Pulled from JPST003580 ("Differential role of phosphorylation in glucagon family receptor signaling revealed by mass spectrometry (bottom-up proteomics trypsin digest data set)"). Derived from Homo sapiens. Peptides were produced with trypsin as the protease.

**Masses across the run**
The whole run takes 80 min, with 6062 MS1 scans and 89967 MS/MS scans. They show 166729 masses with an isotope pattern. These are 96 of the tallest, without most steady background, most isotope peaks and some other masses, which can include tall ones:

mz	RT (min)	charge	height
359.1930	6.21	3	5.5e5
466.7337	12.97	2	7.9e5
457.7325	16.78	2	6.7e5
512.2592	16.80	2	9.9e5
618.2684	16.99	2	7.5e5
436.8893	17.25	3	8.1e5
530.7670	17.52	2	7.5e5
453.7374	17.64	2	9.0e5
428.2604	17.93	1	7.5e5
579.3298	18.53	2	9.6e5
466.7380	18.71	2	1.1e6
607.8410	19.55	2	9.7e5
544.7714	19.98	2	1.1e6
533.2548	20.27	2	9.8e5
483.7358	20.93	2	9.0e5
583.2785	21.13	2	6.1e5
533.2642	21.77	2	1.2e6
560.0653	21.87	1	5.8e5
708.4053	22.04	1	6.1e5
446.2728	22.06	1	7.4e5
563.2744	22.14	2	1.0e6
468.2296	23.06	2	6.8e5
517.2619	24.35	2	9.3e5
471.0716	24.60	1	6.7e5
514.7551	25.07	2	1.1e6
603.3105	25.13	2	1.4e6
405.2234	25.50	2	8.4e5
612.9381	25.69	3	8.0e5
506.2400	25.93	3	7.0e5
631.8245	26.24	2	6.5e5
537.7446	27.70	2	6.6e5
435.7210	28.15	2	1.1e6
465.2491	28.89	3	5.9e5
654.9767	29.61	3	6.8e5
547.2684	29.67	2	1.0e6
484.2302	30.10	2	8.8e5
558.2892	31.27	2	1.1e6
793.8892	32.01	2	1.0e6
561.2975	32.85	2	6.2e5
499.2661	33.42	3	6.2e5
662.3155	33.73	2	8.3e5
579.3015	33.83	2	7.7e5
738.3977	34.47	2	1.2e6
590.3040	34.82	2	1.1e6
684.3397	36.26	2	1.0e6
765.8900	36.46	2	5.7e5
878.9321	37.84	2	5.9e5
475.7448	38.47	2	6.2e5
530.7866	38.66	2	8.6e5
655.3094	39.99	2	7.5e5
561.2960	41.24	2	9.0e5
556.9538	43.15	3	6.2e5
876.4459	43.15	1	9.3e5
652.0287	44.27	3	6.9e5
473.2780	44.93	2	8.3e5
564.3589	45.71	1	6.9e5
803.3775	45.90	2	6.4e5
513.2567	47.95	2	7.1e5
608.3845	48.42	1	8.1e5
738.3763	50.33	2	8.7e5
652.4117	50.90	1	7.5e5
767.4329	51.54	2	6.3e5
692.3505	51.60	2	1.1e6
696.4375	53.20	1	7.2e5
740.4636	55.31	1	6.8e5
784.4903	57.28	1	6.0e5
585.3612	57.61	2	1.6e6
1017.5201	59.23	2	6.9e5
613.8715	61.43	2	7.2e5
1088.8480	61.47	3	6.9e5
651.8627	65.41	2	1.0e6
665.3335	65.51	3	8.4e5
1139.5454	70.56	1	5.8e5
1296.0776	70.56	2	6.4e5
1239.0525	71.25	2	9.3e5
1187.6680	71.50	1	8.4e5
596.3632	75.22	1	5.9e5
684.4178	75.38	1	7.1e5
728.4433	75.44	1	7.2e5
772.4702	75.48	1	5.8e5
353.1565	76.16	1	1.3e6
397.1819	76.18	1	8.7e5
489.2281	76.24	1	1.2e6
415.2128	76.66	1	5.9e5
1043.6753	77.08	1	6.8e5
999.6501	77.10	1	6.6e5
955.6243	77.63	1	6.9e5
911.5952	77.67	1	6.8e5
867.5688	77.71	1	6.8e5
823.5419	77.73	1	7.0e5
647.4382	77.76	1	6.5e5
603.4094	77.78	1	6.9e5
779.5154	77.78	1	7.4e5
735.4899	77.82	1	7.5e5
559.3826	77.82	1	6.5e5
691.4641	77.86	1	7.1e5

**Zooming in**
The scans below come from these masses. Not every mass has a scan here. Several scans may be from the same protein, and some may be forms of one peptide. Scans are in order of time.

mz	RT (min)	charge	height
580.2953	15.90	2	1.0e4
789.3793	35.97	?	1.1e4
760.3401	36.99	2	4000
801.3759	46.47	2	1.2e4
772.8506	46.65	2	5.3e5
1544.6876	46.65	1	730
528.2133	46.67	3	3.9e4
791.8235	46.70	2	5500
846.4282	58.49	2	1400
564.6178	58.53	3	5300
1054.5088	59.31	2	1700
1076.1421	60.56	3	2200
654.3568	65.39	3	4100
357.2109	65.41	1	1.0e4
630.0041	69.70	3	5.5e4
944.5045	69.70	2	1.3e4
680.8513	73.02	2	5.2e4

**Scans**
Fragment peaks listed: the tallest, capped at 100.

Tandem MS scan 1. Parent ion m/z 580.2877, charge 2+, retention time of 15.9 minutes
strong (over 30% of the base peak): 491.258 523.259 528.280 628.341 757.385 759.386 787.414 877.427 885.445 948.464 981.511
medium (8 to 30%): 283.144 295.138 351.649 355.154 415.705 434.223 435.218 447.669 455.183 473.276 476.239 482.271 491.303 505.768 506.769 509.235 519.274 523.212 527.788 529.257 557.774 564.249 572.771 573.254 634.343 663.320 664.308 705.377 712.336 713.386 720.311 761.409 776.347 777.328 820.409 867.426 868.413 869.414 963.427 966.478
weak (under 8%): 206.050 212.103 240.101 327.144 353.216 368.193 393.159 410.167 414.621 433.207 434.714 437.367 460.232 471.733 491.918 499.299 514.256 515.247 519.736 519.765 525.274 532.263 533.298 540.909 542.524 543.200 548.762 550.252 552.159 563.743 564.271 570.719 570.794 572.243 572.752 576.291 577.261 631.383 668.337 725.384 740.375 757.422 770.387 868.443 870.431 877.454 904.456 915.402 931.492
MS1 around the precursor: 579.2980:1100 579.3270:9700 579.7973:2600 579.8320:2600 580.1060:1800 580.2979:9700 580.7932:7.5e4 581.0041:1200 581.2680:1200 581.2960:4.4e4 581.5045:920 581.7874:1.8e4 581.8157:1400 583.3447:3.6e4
Match: [Carbamidomethyl]-GPAGDATVASEK
Probability correct: 0.85
Next best: other [0.15]
Labelled peaks:
  212.10 b2
  283.14 b3
  434.22 y4
  455.18 b5
  514.26 y11-H2O²⁺
  523.26 y11²⁺
  533.30 y5
  634.34 y6
  705.38 y7
  820.41 y8
  877.43 y9
  948.46 y10

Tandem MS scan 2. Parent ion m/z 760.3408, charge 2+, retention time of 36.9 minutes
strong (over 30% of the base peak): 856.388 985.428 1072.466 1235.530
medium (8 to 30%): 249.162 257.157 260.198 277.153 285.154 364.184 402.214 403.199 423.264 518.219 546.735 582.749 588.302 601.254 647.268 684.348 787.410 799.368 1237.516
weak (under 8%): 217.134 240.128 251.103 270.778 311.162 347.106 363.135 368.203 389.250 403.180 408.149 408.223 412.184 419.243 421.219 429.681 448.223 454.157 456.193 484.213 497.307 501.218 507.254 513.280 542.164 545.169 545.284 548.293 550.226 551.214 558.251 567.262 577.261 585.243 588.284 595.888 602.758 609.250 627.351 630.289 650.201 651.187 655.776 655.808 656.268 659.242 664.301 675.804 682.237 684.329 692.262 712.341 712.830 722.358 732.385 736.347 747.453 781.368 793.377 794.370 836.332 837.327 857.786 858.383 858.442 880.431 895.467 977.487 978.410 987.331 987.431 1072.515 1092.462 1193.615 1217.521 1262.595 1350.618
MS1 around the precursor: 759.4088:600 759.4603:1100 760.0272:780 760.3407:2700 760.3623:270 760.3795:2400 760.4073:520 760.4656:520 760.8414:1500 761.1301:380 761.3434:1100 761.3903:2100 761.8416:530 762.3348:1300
Match: GNLYSEGDC[Carbamidomethyl]TYLK
Probability correct: 0.99
Labelled peaks:
  251.10 int YS
  257.16 a3
  260.20 y2
  285.15 b3
  423.26 y3
  448.22 b4
  484.21 y8-H2O²⁺
  518.22 b5-NH3
  609.25 y10-H2O²⁺
  647.27 b6-NH3
  664.30 b6
  684.35 y5
  781.37 y6-H2O
  799.37 y6
  836.33 b8
  856.39 y7
  985.43 y8
  1072.47 y9
  1217.52 y10-H2O
  1235.53 y10

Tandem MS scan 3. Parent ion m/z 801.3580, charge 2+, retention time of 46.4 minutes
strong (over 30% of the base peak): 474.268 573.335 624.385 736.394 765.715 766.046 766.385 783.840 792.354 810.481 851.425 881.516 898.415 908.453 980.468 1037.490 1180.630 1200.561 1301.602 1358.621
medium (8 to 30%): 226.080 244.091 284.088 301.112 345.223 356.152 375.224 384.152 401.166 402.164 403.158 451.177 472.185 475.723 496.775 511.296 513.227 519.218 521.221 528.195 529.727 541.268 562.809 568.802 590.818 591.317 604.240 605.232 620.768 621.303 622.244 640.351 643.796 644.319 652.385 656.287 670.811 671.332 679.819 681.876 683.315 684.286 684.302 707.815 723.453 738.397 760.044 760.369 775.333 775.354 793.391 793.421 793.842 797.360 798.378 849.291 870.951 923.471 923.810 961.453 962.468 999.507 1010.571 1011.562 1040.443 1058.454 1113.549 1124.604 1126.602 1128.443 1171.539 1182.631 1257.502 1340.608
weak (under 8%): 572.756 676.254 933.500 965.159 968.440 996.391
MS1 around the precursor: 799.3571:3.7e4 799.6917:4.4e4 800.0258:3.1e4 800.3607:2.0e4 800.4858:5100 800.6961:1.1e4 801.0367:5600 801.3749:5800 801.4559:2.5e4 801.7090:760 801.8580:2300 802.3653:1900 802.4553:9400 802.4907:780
Match: DQGTYED[Carbamidomethyl]YVEGLR
Probability correct: 0.15
Next best: DQGTYE[Carbamidomethyl]DYVEGLR [0.10]; other [0.75]
Too few site-determining ions to place the modification firmly.
Labelled peaks for the leading candidate:
  226.08 b2-H2O
  244.09 b2
  284.09 b3-NH3
  301.11 b3
  345.22 y3
  384.15 b4-H2O
  402.16 b4
  474.27 y4
  573.34 y5
  670.81 y11-H2O²⁺
  676.25 b6-H2O
  679.82 y11²⁺
  736.39 y6
  792.35 p-H2O²⁺
  849.29 b7-NH3
  908.45 y7
  1037.49 y8
  1128.44 b9
  1200.56 y9
  1257.50 b10
  1301.60 y10
  1340.61 y11-H2O
  1358.62 y11

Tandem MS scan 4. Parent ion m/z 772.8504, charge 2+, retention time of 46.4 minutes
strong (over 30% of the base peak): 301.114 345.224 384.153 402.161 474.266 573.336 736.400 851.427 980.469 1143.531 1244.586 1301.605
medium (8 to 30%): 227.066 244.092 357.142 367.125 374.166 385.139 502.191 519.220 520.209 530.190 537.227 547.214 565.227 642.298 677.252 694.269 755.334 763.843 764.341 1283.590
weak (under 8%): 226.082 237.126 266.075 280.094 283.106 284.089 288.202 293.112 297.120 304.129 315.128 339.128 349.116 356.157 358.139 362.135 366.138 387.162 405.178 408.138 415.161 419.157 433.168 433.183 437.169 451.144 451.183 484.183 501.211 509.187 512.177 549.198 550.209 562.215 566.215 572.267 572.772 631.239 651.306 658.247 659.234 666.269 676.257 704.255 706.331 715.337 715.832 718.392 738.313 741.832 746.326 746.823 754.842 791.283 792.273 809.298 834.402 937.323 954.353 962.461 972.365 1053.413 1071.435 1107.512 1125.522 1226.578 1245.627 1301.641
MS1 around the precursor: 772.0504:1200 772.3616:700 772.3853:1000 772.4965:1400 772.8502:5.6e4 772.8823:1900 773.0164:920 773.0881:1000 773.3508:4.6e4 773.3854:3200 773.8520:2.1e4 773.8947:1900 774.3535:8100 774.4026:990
Match: DQGTYEDYVEGLR
Probability correct: 0.99
Labelled peaks:
  226.08 b2-H2O
  227.07 b2-NH3
  244.09 b2
  283.11 b3-H2O
  284.09 b3-NH3
  288.20 y2
  293.11 int YE
  301.11 b3
  345.22 y3
  374.17 a4
  384.15 b4-H2O
  385.14 b4-NH3
  402.16 b4
  408.14 int YED
  451.18 int GTYE
  474.27 y4
  509.19 int TYED
  537.23 a5
  547.21 b5-H2O
  565.23 b5
  572.27 y9²⁺
  572.77 y9²⁺ M+1
  573.34 y5
  642.30 y11-H2O²⁺
  651.31 y11²⁺
  666.27 a6
  676.26 b6-H2O
  677.25 b6-NH3
  694.27 b6
  706.33 y12-H2O²⁺
  715.34 y12²⁺
  715.83 y12²⁺ M+1
  718.39 y6-H2O
  736.40 y6
  763.84 p-H2O²⁺
  764.34 p-NH3²⁺
  791.28 b7-H2O
  792.27 b7-NH3
  809.30 b7
  834.40 y7-NH3
  851.43 y7
  954.35 b8-H2O
  962.46 y8-H2O
  972.37 b8
  980.47 y8
  1053.41 b9-H2O
  1071.44 b9
  1125.52 y9-H2O
  1143.53 y9
  1226.58 y10-H2O
  1244.59 y10
  1283.59 y11-H2O
  1301.61 y11

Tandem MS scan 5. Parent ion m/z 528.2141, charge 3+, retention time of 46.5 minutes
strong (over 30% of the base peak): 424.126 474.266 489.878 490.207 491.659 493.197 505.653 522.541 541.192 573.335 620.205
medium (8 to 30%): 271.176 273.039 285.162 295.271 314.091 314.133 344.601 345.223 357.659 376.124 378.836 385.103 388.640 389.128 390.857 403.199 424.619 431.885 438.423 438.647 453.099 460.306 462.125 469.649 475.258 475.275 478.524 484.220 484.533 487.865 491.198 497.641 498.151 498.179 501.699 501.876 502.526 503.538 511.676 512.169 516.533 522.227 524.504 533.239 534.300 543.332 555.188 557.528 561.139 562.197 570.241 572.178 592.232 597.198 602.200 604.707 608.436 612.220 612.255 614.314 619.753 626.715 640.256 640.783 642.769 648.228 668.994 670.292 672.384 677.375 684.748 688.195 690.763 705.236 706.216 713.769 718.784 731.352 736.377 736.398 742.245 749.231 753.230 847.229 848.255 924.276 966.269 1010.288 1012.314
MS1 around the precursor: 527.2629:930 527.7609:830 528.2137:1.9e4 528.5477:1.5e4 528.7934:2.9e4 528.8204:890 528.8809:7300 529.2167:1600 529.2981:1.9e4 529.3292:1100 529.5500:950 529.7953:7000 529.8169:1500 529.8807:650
Match: DQGTYEDYVEGLR with a calcium ion in place of two protons (+37.947 Da) (unlocalised)
Probability correct: 0.40
Next best: other [0.60]
Labelled peaks:
  271.18 y2-NH3
  345.22 y3
  474.27 y4
  522.54 p-NH3³⁺
  573.34 y5
  736.40 y6
  847.23 b7

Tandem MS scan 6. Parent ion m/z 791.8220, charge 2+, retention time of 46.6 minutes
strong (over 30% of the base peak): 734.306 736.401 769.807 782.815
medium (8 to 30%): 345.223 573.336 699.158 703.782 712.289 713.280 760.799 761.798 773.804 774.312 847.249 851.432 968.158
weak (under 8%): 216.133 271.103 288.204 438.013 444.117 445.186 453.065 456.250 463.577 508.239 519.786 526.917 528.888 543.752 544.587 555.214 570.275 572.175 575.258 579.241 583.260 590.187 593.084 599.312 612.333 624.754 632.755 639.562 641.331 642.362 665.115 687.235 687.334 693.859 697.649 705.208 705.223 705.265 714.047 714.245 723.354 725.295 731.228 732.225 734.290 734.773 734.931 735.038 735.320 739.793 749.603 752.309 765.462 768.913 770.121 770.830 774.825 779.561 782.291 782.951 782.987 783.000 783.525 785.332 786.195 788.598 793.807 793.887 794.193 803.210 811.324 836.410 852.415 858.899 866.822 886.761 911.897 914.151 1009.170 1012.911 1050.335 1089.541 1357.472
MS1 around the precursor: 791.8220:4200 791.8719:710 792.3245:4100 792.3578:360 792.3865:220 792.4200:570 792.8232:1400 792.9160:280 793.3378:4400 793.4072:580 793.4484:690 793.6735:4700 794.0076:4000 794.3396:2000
Match: DQGTYEDYVEGLR with a calcium ion in place of two protons (+37.947 Da) (unlocalised)
Probability correct: 0.40
Next best: other [0.60]
Labelled peaks:
  288.20 y2
  345.22 y3
  456.25 y4-H2O
  573.34 y5
  732.23 b6
  736.40 y6
  782.82 p-H2O²⁺
  847.25 b7
  851.43 y7

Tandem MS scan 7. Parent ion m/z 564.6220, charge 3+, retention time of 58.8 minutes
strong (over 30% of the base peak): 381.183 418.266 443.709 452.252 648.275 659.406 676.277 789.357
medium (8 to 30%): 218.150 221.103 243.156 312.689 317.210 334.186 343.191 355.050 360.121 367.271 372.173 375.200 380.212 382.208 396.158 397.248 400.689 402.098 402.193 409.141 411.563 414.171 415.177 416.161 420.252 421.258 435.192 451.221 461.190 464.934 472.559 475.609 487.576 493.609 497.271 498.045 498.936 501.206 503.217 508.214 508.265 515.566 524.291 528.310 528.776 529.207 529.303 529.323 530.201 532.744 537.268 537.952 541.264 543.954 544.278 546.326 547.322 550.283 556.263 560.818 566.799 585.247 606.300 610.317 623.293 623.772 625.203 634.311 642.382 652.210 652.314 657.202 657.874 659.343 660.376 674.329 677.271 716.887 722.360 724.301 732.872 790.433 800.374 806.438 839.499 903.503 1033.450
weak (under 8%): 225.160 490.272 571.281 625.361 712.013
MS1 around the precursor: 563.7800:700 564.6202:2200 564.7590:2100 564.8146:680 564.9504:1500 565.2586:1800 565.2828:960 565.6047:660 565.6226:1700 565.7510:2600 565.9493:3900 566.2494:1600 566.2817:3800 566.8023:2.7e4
Match: DFEHFLPM[Oxidation]LQTVAK
Probability correct: 0.99
Labelled peaks:
  218.15 y2
  418.27 y4
  420.25 y8-CH4SO²⁺
  443.71 b7²⁺
  452.25 y8²⁺
  508.21 b8-H2O²⁺
  528.31 y5-H2O
  529.21 b4
  529.30 y5-NH3
  546.33 y5
  642.38 y6-NH3
  648.28 a5
  659.41 y6
  676.28 b5
  789.36 b6
  806.44 y7
  839.50 y8-CH4SO
  903.50 y8
  1033.45 b8

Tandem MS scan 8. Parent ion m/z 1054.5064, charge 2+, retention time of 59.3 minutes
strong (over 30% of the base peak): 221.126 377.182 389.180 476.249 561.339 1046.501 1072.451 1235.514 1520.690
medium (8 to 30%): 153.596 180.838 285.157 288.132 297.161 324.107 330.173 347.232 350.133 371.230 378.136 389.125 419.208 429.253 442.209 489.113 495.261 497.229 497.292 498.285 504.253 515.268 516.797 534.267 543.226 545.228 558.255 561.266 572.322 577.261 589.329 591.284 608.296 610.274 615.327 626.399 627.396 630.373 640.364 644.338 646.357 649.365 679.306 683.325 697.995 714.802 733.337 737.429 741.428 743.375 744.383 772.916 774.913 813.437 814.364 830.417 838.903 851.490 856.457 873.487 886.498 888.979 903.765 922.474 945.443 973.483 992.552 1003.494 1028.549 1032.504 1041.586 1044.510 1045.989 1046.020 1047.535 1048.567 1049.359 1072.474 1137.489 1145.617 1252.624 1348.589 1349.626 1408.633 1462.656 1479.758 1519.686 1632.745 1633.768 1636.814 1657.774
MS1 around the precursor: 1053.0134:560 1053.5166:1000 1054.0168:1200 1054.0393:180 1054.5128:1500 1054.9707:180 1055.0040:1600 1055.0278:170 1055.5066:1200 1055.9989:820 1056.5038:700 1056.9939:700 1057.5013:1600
Relative to scan 2, this peptide measures about 588.33 Da heavier. The peaks in common include that scan's y9 and y10. Shifted by that mass: scan 2's b3 to 873.49 (b8 here), b6 to 1252.62 (b11 here).
Match: TFQVLGNLYSEGDC[Carbamidomethyl]TYLK
Probability correct: 0.90
Labelled peaks:
  221.13 a2
  285.16 int LGN
  377.18 b3
  476.25 b4
  561.34 a5
  589.33 b5
  646.36 b6
  743.38 b7-NH3
  856.46 b8-NH3
  873.49 b8
  1045.99 p-NH3²⁺
  1072.45 y9
  1235.51 y10
  1252.62 b11
  1348.59 y11
  1462.66 y12
  1519.69 y13
  1520.69 y13 M+1
  1632.75 y14

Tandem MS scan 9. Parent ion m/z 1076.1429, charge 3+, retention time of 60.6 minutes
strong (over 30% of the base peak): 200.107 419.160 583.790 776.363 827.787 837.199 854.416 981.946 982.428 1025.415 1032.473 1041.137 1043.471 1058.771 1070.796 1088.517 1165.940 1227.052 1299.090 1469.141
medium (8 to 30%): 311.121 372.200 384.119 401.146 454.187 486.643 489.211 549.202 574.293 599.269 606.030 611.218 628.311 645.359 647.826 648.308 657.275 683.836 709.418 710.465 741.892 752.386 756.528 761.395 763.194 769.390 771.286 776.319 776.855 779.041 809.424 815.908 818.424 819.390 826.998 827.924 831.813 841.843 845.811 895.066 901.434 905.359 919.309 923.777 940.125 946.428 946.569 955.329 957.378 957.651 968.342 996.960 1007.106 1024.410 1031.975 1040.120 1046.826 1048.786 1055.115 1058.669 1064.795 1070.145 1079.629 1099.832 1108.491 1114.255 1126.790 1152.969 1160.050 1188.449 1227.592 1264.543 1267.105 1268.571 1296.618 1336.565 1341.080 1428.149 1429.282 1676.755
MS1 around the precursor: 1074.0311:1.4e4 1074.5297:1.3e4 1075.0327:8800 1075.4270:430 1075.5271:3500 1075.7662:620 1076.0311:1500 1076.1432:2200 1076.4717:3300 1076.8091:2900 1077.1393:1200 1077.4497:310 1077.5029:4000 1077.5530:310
Match: [Carbamidomethyl]-MTEEEVEM[Oxidation]LVAGHEDSNGC[Carbamidomethyl]INYEELVR
Probability correct: 0.35
Next best: other [0.65]
Labelled peaks:
  401.15 b3-H2O
  419.16 b3
  645.36 y5
  683.84 y11²⁺
  776.32 b6
  905.36 b7
  946.43 y16²⁺
  981.95 y17²⁺
  1070.15 p-H2O³⁺
  1152.97 b20²⁺
  1264.54 b10
  1469.14 y25²⁺

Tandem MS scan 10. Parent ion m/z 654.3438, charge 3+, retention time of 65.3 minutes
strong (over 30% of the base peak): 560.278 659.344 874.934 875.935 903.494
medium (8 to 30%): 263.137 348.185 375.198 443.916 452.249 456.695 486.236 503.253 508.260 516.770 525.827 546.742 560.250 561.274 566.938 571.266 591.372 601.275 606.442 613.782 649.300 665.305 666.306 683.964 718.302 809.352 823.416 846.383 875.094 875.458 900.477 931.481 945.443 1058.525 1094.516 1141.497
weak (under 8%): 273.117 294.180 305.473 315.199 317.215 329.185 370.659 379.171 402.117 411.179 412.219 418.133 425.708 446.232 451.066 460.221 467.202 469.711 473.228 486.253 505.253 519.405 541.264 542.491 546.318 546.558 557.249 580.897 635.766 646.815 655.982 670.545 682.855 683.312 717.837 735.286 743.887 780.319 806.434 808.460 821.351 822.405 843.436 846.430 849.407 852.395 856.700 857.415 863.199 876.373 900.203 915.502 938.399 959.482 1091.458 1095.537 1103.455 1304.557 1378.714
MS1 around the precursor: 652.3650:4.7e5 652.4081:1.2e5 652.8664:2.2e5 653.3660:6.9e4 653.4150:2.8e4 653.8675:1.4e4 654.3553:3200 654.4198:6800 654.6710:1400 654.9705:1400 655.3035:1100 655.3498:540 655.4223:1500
Compared with scan 7, the neutral mass is about 269.17 Da heavier. Shared peaks include that scan's y5, y7, y8 and y8²⁺. Shifted by that mass: scan 7's b5 to 945.44 (b7 here), b6 to 1058.53 (b8 here).
Match: VLDFEH[Carbamidomethyl]FLPM[Oxidation]LQTVAK
Probability correct: 0.50
Next best: VLDFE[Carbamidomethyl]HFLPM[Oxidation]LQTVAK [0.20]; other [0.30]
Too few site-determining ions to place the modification firmly.
Labelled peaks for the leading candidate:
  317.22 y3
  452.25 y8²⁺
  473.23 b7²⁺
  546.32 y5
  743.89 y12²⁺
  806.43 y7
  874.93 y14²⁺
  903.49 y8
  931.48 y15²⁺
  945.44 b7
  1058.53 b8

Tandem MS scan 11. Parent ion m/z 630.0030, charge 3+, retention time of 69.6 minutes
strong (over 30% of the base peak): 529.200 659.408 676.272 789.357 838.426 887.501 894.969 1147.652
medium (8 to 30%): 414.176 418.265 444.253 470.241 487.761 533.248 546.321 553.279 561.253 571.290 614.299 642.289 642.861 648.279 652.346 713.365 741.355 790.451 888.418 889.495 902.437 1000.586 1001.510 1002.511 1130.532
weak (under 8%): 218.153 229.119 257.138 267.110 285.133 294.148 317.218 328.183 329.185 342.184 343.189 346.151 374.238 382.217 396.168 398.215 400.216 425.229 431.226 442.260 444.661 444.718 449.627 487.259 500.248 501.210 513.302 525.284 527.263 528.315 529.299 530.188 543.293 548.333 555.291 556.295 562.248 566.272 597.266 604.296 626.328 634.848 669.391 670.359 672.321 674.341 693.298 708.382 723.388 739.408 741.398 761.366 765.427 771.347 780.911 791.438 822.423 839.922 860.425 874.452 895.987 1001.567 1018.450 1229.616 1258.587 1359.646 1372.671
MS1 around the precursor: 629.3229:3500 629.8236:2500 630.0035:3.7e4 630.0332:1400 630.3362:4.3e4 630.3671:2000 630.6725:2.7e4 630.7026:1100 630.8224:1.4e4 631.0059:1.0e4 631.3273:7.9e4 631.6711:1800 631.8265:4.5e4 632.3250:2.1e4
Relative to scan 7, this peptide measures about 196.14 Da heavier. Shared peaks include that scan's y2, y4, y5 and y6. Shifted by that mass: scan 7's b8 to 1229.62 (b10 here).
Match: VLDFEHFLPMLQTVAK
Probability correct: 0.99
Labelled peaks:
  218.15 y2
  229.12 int LD
  257.14 int HF-CO
  267.11 int EH
  285.13 int HF
  317.22 y3
  328.18 b3
  342.18 int LPM
  396.17 int FEH-H2O
  398.22 int HFL
  400.22 int QTVA
  414.18 int FEH
  418.27 y4
  444.25 y8²⁺
  444.72 b7²⁺
  470.24 int PMLQ
  527.26 int EHFL
  528.32 y5-H2O
  529.20 int DFEH
  529.30 y5-NH3
  546.32 y5
  571.29 int PMLQT
  604.30 b5
  642.86 y11²⁺
  659.41 y6
  670.36 int PMLQTV
  713.37 a6
  741.36 b6
  780.91 y13²⁺
  790.45 y7
  838.43 y14²⁺
  860.43 a7
  887.50 y8
  888.42 b7
  894.97 y15²⁺
  1000.59 y9
  1001.51 b8
  1002.51 b8 M+1
  1147.65 y10
  1229.62 b10

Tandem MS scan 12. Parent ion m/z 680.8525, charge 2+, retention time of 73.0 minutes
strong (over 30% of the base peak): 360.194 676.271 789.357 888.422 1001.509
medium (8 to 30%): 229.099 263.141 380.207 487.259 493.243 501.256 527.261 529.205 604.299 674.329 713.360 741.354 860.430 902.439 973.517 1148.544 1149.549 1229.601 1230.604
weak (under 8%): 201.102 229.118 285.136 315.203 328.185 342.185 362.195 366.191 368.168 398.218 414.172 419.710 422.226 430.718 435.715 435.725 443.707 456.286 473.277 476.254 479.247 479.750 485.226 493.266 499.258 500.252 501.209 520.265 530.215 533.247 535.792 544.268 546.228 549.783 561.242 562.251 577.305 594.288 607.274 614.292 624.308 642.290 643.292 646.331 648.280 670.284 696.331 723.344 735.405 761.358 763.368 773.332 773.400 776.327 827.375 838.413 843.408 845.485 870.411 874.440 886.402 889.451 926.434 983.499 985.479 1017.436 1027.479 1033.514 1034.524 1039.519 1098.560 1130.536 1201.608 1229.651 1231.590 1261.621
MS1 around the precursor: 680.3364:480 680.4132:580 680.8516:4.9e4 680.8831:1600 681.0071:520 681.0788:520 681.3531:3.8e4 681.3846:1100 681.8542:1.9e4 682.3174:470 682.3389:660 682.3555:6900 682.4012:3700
Compared with scan 11, the neutral mass is about 527.30 Da lighter. Recurring here: that scan's b3, b5, b6, b7, b8 and b10. Moved by the same mass: that scan's y9 to 473.28 (y4 here).
Match: VLDFEHFLPML
Probability correct: 0.99
Labelled peaks:
  229.10 int PM
  229.12 int LD
  263.14 y2
  285.14 int HF
  328.19 b3
  342.19 y3-H2O
  360.19 y3
  398.22 int HFL
  473.28 y4
  501.26 b8²⁺
  527.26 int EHFL
  529.21 int DFEH
  549.78 b9²⁺
  561.24 int FEHF
  604.30 b5
  713.36 a6
  723.34 b6-H2O
  741.35 b6
  860.43 a7
  870.41 b7-H2O
  888.42 b7
  973.52 a8
  983.50 b8-H2O
  1001.51 b8
  1033.51 y8
  1034.52 y8 M+1
  1098.56 b9
  1130.54 y9-H2O
  1148.54 y9
  1149.55 y9 M+1
  1201.61 a10
  1229.60 b10
  1230.60 b10 M+1
  1261.62 y10

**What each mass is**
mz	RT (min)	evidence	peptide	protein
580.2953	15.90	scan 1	[Carbamidomethyl]-GPAGDATVASEK	SLC1A5
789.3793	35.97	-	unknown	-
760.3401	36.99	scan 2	GNLYSEGDC[Carbamidomethyl]TYLK	MCCC1
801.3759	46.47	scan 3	DQGTYED[Carbamidomethyl]YVEGLR (only a guess)	MYL6, if the peptide is right
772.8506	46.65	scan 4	DQGTYEDYVEGLR	MYL6
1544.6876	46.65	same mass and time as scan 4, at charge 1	DQGTYEDYVEGLR	MYL6
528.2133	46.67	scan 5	DQGTYEDYVEGLR with a calcium ion in place of two protons (+37.947 Da) (unlocalised) (only a guess)	MYL6, if the peptide is right
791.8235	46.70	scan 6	DQGTYEDYVEGLR + a calcium ion in place of two protons (+37.947 Da) (site open) (only a guess)	MYL6, if the peptide is right
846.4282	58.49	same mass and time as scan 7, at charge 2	DFEHFLPM[Oxidation]LQTVAK	MYL6
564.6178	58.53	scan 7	DFEHFLPM[Oxidation]LQTVAK	MYL6
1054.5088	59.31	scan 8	TFQVLGNLYSEGDC[Carbamidomethyl]TYLK	MCCC1
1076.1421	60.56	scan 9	[Carbamidomethyl]-MTEEEVEM[Oxidation]LVAGHEDSNGC[Carbamidomethyl]INYEELVR (only a guess)	a variant or close relative of MYL6, if the peptide is right
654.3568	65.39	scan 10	VLDFEH[Carbamidomethyl]FLPM[Oxidation]LQTVAK (uncertain)	MYL6, if the peptide is right
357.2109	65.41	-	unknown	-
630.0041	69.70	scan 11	VLDFEHFLPMLQTVAK	MYL6
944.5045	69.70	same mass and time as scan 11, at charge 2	VLDFEHFLPMLQTVAK	MYL6
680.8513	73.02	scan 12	VLDFEHFLPML	MYL6

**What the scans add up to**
- Scans 2 and 8: 2 peptides of Methylcrotonoyl-CoA carboxylase subunit alpha, mitochondrial (MCCC1, Q96RQ3). These scans cover residues 582-599 of its 725 residues.
- Scans 4, 7, 11 and 12: 4 peptides of Myosin light polypeptide 6 (MYL6, P60660). These scans cover residues 64-79 and 82-94 of its 151 residues. Scans 3, 5, 6, 9 and 10 may belong here too.